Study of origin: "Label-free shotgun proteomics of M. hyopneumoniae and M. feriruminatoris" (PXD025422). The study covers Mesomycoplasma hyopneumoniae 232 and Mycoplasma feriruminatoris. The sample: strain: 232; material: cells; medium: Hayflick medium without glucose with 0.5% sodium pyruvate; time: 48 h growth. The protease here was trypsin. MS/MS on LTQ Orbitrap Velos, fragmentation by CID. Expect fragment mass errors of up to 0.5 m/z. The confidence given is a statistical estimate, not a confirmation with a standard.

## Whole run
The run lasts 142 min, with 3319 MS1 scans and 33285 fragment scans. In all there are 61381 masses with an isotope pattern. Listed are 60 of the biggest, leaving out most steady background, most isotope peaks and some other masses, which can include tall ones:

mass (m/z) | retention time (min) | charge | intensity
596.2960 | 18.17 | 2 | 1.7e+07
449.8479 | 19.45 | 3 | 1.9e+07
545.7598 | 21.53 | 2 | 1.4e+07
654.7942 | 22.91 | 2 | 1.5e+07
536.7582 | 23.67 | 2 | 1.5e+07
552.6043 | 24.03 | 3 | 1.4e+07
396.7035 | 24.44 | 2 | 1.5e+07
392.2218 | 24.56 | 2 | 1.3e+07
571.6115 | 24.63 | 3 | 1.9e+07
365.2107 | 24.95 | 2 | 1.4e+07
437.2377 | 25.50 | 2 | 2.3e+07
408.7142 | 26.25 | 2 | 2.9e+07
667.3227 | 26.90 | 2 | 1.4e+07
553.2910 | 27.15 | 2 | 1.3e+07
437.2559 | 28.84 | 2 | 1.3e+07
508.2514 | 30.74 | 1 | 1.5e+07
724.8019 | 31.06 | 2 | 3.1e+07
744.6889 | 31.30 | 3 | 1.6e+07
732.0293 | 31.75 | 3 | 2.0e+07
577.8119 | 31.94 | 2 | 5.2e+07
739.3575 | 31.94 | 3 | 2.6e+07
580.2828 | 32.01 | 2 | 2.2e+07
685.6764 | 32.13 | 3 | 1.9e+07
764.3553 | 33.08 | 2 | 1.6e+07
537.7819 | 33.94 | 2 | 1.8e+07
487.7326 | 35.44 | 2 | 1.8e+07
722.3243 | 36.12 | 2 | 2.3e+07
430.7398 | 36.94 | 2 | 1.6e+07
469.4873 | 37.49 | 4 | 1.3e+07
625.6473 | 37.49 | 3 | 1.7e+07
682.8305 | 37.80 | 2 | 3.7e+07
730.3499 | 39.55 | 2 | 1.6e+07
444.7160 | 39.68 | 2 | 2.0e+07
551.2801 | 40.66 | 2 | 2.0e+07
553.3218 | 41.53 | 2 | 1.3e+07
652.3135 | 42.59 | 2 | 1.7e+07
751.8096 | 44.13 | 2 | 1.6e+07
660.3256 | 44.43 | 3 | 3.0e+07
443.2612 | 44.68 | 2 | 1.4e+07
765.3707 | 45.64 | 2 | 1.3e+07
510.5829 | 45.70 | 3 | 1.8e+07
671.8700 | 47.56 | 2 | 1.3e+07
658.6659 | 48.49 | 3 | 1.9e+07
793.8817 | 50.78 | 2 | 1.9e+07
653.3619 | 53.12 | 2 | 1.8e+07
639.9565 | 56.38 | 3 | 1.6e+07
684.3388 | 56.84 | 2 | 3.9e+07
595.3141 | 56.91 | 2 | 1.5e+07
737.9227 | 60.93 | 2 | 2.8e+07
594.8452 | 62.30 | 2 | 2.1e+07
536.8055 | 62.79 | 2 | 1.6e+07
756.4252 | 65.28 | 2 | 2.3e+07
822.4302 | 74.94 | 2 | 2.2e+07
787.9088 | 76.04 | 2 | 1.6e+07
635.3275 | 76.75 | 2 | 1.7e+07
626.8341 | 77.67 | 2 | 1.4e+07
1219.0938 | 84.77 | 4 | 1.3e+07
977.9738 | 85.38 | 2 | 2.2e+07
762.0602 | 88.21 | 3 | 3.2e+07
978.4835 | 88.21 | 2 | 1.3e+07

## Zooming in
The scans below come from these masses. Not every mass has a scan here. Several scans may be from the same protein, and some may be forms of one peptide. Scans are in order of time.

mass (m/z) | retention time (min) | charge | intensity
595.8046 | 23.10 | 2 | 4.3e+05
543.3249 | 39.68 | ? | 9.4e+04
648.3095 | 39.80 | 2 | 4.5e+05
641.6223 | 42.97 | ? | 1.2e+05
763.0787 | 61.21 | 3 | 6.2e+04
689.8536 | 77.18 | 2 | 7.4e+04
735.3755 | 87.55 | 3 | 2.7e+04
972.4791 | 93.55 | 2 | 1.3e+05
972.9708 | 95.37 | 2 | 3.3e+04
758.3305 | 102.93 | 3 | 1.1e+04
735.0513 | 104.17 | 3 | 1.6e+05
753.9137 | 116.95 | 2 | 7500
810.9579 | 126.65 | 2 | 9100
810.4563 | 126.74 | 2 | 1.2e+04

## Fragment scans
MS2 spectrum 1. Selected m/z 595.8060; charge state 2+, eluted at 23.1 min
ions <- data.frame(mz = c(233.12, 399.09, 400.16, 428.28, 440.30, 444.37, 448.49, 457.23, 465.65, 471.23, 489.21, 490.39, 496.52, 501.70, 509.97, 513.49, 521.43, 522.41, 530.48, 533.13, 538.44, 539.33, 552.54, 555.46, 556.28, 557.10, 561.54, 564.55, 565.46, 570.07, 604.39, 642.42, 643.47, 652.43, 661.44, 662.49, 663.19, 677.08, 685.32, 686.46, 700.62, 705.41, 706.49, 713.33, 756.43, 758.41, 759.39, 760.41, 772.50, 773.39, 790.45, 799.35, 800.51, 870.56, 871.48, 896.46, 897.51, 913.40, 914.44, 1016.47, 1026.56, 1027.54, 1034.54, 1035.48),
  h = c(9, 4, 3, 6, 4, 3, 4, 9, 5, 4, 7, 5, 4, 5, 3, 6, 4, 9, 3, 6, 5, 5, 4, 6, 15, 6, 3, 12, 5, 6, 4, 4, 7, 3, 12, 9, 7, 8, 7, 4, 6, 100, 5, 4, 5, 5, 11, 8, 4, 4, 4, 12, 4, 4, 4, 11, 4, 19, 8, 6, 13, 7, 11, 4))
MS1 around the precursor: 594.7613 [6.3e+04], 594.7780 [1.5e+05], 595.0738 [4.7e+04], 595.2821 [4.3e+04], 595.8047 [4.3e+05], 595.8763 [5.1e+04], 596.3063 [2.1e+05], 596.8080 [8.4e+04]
Annotated peaks: nothing assigned
Putative peptide: no confident match

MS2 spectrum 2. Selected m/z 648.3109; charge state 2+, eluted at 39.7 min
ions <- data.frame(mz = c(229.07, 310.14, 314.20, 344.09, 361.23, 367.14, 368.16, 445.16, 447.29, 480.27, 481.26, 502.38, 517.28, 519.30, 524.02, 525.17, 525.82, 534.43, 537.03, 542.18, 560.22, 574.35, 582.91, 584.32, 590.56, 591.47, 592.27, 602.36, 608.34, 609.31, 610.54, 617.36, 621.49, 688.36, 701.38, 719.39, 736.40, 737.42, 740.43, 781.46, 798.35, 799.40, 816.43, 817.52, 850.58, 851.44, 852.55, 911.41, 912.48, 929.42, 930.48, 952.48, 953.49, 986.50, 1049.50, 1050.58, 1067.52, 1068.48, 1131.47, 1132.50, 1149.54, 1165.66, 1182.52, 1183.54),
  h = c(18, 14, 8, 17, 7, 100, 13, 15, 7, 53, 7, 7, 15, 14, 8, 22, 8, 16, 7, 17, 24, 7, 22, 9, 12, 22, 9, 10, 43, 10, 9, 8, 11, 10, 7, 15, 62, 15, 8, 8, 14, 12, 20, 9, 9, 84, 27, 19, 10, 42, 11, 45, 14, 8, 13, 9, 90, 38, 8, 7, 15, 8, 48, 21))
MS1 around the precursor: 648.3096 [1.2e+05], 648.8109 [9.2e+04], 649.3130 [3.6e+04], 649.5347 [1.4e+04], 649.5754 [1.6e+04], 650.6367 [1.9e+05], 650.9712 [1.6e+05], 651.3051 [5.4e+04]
Annotated peaks: 229.07 -> b2; 310.14 -> y2; 344.09 -> b3; 367.14 -> y3; 368.16 -> y3 isotope; 445.16 -> b4; 480.27 -> y4; 481.26 -> y4 isotope; 534.43 -> y9 2+; 542.18 -> b5-H2O; 560.22 -> b5; 608.34 -> y5; 609.31 -> y5 isotope; 688.36 -> b6; 719.39 -> y6-NH3; 736.40 -> y6; 737.42 -> y6 isotope; 798.35 -> b7-H2O; 816.43 -> b7; 817.52 -> b7 isotope; 851.44 -> y7; 852.55 -> y7 isotope; 911.41 -> b8-H2O; 912.48 -> b8-H2O isotope; 929.42 -> b8; 930.48 -> b8 isotope; 952.48 -> y8; 953.49 -> y8 isotope; 986.50 -> b9; 1049.50 -> y9-H2O; 1050.58 -> y9-H2O isotope; 1067.52 -> y9; 1068.48 -> y9 isotope; 1131.47 -> b10-H2O; 1149.54 -> b10; 1182.52 -> y10; 1183.54 -> y10 isotope
Putative peptide: IDDTDQQIGYK (prob. 99%)

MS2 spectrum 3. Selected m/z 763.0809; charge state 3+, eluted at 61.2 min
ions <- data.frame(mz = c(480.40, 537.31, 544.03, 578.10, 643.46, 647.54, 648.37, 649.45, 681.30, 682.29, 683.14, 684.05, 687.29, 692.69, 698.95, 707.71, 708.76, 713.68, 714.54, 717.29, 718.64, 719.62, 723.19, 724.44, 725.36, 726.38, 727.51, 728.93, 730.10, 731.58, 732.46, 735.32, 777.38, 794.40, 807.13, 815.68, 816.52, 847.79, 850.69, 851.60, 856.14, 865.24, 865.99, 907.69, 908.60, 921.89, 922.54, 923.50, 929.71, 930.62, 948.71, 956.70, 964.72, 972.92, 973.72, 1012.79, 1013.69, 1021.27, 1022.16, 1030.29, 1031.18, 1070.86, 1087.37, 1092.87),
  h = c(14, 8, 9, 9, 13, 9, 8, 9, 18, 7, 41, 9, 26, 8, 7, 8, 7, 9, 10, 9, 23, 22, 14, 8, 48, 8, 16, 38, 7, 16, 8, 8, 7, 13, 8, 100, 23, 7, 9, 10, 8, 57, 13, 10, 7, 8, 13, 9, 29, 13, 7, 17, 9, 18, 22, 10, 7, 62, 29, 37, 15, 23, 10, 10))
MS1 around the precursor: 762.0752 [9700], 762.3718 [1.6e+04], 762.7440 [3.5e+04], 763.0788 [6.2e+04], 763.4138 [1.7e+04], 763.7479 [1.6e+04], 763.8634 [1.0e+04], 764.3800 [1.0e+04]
Annotated peaks: 578.10 -> y10 2+; 643.46 -> y6; 683.14 -> y12 2+; 718.64 -> y13 2+; 725.36 -> y20 3+; 777.38 -> b7-NH3; 794.40 -> b7; 815.68 -> y15 2+; 865.24 -> y16 2+; 922.54 -> b9; 923.50 -> b9 isotope; 929.71 -> y17 2+; 956.70 -> b18 2+; 1021.27 -> b19 2+; 1030.29 -> y19 2+; 1070.86 -> b20 2+; 1087.37 -> y20 2+
Putative peptide: INNSEVHGAPIRIEIGPNEVK with an M+1 precursor (prob. 98%)

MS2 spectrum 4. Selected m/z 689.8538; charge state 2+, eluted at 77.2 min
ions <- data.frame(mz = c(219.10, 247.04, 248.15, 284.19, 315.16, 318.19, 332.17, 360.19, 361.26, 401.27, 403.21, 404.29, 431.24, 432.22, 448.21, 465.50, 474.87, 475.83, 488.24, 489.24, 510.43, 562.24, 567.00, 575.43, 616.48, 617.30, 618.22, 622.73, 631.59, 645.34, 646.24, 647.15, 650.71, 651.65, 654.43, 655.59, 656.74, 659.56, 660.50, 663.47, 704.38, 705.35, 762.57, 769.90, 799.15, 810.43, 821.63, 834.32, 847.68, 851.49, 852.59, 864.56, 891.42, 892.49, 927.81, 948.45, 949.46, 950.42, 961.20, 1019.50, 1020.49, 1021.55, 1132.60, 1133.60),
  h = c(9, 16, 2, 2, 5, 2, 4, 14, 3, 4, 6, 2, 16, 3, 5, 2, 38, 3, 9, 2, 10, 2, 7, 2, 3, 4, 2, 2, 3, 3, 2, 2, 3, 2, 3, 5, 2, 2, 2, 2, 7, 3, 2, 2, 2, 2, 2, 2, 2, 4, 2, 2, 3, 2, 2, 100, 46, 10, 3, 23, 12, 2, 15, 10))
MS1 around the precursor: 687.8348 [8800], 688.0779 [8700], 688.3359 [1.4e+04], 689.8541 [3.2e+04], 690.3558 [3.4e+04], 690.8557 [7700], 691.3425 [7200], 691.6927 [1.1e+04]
Annotated peaks: 219.10 -> a2; 247.04 -> b2; 332.17 -> a3; 360.19 -> b3; 361.26 -> b3 isotope; 401.27 -> y3; 403.21 -> a4; 431.24 -> b4; 432.22 -> b4 isotope; 474.87 -> y8 2+; 488.24 -> y4; 489.24 -> y4 isotope; 510.43 -> y9 2+ or b5-H2O; 616.48 -> y11 2+; 617.30 -> y5; 618.22 -> y5 isotope; 704.38 -> y6; 705.35 -> y6 isotope; 762.57 -> b7; 834.32 -> y7-NH3; 851.49 -> y7; 852.59 -> y7 isotope; 891.42 -> b8; 892.49 -> b8 isotope; 948.45 -> y8; 949.46 -> y8 isotope; 1019.50 -> y9; 1020.49 -> y9 isotope; 1132.60 -> y10; 1133.60 -> y10 isotope
Putative peptide: FVIAPFSESPER (prob. 99%)

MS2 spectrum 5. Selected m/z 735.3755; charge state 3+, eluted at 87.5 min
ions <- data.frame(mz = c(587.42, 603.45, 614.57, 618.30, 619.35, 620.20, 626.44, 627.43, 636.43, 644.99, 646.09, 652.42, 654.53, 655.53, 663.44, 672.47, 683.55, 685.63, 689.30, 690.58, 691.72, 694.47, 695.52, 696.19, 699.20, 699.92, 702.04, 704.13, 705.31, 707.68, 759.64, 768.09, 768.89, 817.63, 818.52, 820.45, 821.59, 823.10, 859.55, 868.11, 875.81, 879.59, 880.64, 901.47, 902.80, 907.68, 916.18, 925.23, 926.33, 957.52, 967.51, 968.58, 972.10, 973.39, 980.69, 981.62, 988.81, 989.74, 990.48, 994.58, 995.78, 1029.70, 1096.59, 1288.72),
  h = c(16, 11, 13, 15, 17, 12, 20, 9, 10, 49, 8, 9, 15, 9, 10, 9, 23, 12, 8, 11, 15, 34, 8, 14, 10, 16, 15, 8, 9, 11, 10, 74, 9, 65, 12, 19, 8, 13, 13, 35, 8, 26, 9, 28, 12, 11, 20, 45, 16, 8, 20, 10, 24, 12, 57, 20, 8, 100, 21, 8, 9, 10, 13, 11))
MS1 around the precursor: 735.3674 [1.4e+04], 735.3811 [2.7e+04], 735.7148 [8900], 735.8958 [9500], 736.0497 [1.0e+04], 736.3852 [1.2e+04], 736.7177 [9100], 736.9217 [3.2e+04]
Annotated peaks: 587.42 -> y10 2+; 644.99 -> y11 2+; 694.47 -> y12 2+; 768.09 -> y13 2+; 817.63 -> y14 2+; 859.55 -> y7; 868.11 -> y15 2+; 925.23 -> y16 2+; 973.39 -> y8; 989.74 -> y17 2+; 1029.70 -> b18 2+; 1288.72 -> y11
Putative peptide: LLENTVFVN[Deamidated]SINEFEHAVK (prob. 85%); or LLENTVFVNSIN[Deamidated]EFEHAVK (prob. 15%)
These differ only in where the modification sits.

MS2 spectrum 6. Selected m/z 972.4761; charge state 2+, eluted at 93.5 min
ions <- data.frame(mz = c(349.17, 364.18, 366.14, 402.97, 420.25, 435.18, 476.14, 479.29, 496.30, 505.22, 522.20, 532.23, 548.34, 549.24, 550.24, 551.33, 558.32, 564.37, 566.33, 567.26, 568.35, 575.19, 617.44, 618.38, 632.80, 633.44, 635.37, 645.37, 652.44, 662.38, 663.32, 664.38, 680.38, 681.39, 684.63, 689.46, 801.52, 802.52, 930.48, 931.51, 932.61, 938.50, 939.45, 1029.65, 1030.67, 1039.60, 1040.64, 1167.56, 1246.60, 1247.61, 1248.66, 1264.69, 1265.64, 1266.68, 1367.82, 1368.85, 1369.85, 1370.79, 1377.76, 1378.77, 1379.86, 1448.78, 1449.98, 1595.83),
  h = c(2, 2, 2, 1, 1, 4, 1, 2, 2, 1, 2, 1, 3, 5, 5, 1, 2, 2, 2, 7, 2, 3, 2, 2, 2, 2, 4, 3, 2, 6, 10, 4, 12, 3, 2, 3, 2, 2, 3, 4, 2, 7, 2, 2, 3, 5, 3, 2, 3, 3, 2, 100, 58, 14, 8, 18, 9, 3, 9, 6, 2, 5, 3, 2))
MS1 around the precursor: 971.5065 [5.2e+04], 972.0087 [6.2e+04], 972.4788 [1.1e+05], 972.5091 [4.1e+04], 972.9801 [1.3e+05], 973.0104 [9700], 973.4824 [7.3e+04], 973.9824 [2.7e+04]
Annotated peaks: 349.17 -> b3; 420.25 -> y4; 479.29 -> b4-NH3; 496.30 -> b4; 549.24 -> b5-H2O; 663.32 -> b6-NH3; 664.38 -> b6-NH3 isotope; 680.38 -> y6 or b6; 689.46 -> y13 2+; 938.50 -> y9; 939.45 -> y9 isotope; 1039.60 -> y10; 1040.64 -> y10 isotope; 1264.69 -> y12; 1265.64 -> y12 isotope; 1377.76 -> y13 or b13; 1448.78 -> y14
Putative peptide: NSFFALPQTGNSIFSGEK (prob. 98%)

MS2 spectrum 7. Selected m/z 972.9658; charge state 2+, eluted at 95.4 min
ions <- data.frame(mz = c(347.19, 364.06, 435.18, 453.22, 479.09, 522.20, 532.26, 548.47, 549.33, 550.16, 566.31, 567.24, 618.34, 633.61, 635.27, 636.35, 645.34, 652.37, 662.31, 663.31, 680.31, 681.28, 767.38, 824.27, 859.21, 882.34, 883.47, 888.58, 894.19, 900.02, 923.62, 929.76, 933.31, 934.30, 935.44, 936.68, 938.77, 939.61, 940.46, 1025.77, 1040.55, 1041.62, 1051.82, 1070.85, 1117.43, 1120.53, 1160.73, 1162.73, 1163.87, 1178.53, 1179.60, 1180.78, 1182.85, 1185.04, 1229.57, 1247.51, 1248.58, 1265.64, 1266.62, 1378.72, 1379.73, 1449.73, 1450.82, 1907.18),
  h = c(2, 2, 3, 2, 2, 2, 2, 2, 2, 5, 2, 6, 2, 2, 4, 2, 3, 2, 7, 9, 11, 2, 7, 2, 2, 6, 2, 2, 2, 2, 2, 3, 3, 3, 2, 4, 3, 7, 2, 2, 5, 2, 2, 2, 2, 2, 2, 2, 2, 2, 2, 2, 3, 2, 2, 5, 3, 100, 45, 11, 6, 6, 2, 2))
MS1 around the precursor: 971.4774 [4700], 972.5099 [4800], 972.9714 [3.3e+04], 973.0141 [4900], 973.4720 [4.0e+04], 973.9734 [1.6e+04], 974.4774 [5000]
Annotated peaks: 663.31 -> b6-NH3 or y6-NH3; 680.31 -> b6 or y6; 767.38 -> y7; 882.34 -> y8; 883.47 -> y8 isotope; 1040.55 -> y10; 1041.62 -> y10 isotope; 1178.53 -> b11; 1265.64 -> y12; 1266.62 -> y12 isotope; 1378.72 -> y13; 1379.73 -> y13 isotope; 1449.73 -> y14; 1450.82 -> y14 isotope
Putative peptide: NSFFALPQTGN[Deamidated]SIFSGEK (prob. 45%)

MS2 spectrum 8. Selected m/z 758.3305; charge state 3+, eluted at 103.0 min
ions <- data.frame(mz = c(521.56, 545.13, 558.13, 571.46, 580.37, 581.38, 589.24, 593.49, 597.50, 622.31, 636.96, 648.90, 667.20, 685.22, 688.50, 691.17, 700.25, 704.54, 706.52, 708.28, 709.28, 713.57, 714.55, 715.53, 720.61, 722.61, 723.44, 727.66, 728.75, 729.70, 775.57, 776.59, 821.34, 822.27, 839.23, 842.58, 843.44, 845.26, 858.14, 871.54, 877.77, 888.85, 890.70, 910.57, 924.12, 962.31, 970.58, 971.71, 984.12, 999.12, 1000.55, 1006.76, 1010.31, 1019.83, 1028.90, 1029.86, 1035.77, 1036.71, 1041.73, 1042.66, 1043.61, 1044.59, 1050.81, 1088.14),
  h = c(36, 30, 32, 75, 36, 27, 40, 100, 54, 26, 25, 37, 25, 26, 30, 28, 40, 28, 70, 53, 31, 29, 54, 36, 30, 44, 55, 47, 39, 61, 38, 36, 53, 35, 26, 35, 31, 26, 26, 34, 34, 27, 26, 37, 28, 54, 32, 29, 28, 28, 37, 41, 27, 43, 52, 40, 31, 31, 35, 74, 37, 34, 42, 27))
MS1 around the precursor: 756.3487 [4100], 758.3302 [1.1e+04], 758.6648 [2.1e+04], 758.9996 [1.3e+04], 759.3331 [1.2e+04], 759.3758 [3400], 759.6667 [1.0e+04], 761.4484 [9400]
Annotated peaks: nothing assigned
Putative peptide: unidentified

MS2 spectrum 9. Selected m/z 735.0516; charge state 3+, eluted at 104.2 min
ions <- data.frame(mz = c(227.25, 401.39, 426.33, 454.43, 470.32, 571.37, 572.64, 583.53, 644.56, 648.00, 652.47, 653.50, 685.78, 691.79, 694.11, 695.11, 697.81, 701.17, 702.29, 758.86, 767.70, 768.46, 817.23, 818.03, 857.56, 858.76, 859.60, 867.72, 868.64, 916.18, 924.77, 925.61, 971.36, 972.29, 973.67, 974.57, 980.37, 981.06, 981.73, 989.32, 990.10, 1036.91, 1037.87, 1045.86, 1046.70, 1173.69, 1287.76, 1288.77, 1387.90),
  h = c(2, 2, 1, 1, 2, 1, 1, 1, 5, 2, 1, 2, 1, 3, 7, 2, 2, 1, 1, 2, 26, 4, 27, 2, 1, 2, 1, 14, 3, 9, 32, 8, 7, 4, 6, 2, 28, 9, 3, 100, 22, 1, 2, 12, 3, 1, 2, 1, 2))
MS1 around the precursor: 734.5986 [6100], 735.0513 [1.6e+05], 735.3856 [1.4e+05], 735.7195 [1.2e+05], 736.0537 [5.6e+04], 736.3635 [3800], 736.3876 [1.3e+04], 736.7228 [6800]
Compared with scan 5, this peptide measures about 0.97 Da lighter. The peaks in common include scan 5's y11 2+, y12 2+, y13 2+, y15 2+, y16 2+ and y17 2+.
Annotated peaks: 644.56 -> y11 2+; 694.11 -> y12 2+; 767.70 -> y13 2+; 817.23 -> b7; 818.03 -> b7 isotope; 867.72 -> y15 2+; 916.18 -> b8; 924.77 -> y16 2+; 980.37 -> y17-NH3 2+ or y17-H2O 2+; 989.32 -> y17 2+; 1045.86 -> y18 2+
Putative peptide: LLENTVFVNSINEFEHAVK (prob. 99%)

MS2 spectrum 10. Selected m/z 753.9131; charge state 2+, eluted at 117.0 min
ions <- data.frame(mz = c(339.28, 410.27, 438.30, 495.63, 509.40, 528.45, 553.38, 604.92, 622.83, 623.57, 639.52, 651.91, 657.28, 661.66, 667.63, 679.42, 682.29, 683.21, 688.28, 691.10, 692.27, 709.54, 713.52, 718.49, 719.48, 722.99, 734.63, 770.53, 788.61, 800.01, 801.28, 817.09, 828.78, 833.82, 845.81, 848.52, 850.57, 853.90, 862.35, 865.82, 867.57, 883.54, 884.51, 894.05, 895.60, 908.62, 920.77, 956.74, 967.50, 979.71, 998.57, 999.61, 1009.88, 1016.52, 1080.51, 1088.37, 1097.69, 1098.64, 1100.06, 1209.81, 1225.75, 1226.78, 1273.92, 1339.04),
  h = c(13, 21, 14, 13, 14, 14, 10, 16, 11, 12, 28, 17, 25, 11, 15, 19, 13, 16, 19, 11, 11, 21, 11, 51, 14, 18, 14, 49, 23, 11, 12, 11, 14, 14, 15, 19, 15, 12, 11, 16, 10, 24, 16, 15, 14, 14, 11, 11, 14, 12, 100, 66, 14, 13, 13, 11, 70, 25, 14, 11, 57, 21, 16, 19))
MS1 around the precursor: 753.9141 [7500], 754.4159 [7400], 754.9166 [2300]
Annotated peaks: 410.27 -> b4; 509.40 -> b5; 528.45 -> y4; 657.28 -> y5; 709.54 -> a7 or y12-H2O 2+; 718.49 -> y12 2+; 770.53 -> y6; 850.57 -> b8; 883.54 -> y7; 884.51 -> y7 isotope; 979.71 -> b9; 998.57 -> y8; 999.61 -> y8 isotope; 1097.69 -> y9; 1098.64 -> y9 isotope; 1225.75 -> y10; 1226.78 -> y10 isotope; 1273.92 -> b11
Putative peptide: APIQVDILEFFSK (prob. 99%)

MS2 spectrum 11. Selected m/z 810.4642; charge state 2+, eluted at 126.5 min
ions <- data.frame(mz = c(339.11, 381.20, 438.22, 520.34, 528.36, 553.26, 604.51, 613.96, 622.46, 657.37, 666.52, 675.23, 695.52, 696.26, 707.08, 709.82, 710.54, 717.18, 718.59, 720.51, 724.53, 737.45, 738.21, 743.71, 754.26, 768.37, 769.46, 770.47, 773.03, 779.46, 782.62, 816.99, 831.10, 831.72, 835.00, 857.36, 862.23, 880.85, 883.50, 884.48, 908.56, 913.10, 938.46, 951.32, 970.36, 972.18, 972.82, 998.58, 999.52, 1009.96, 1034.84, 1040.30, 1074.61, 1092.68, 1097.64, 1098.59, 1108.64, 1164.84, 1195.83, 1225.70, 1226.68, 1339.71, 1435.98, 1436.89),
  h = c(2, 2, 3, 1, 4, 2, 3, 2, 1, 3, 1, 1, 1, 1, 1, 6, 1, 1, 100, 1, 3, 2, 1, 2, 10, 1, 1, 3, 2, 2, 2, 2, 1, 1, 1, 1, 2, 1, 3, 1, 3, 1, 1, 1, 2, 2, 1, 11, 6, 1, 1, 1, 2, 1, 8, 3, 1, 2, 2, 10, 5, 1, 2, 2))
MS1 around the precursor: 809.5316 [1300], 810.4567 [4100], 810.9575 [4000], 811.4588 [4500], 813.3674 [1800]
Against scan 10, the neutral mass is about 113.10 Da heavier. Recurring here: that scan's y4, y5, y6, y7, y8, y9, y10 and y12 2+.
Annotated peaks: 528.36 -> y4; 604.51 -> b6-H2O; 657.37 -> y5; 718.59 -> y12 2+; 754.26 -> y13 2+; 770.47 -> y6; 883.50 -> y7; 884.48 -> y7 isotope; 998.58 -> y8; 999.52 -> y8 isotope; 1074.61 -> b10-H2O; 1097.64 -> y9; 1098.59 -> y9 isotope; 1225.70 -> y10; 1226.68 -> y10 isotope; 1435.98 -> y12; 1436.89 -> y12 isotope
Putative peptide: IAPIQVDILEFFSK (prob. 90%)

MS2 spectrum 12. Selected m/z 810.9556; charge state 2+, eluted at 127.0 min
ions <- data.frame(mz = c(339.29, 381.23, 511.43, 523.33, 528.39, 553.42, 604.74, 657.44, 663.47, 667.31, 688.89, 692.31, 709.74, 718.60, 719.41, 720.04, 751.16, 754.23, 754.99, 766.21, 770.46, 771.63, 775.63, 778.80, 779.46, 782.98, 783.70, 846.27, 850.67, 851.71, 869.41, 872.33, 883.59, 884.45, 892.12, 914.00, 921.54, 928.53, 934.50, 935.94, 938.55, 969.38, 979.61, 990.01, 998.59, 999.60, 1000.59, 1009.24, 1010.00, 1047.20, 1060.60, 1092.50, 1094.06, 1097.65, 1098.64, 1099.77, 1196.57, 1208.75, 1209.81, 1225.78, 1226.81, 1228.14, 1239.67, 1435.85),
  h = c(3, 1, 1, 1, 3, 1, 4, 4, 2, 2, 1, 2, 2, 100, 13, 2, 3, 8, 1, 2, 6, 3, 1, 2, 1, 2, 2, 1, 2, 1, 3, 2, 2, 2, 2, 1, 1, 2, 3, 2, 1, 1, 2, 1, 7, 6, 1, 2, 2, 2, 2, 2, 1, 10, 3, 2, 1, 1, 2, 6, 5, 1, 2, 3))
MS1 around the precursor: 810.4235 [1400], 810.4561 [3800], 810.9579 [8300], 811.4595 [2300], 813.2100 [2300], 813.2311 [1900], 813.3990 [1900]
Annotated peaks: 528.39 -> y4; 657.44 -> y5; 718.60 -> y12 2+; 754.23 -> y13 2+; 770.46 -> y6; 771.63 -> y6 isotope; 998.59 -> y8; 999.60 -> y8 isotope; 1097.65 -> y9; 1098.64 -> y9 isotope; 1225.78 -> y10; 1226.81 -> y10 isotope; 1435.85 -> y12
Putative peptide: IAPIQVDILEFFSK with an M+1 precursor (prob. 99%)

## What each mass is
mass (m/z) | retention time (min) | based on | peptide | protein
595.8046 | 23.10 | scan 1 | unknown | -
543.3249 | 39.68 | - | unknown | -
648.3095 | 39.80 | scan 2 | IDDTDQQIGYK | proS
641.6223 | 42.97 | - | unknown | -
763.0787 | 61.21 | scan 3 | INNSEVHGAPIRIEIGPNEVK with an M+1 precursor | proS
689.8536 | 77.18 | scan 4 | FVIAPFSESPER | proS
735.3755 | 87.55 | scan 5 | LLENTVFVN[Deamidated]SINEFEHAVK (site uncertain) | proS
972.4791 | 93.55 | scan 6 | NSFFALPQTGNSIFSGEK | proS
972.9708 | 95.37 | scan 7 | NSFFALPQTGN[Deamidated]SIFSGEK (only a guess) | proS, if the peptide is right
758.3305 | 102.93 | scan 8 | unknown | -
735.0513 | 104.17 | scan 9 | LLENTVFVNSINEFEHAVK | proS
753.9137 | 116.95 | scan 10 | APIQVDILEFFSK | proS
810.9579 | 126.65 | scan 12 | IAPIQVDILEFFSK with an M+1 precursor | proS
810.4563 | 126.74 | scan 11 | IAPIQVDILEFFSK | proS

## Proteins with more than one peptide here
- Scans 2, 3, 4, 5, 6, 9, 10, 11 and 12: 7 peptides of Proline--tRNA ligase (proS, Q600Q7, Mesomycoplasma hyopneumoniae). These scans cover residues 285-298, 323-354, 399-417, 421-432 and 451-468 of its 479 residues. Scan 7 may belong here too.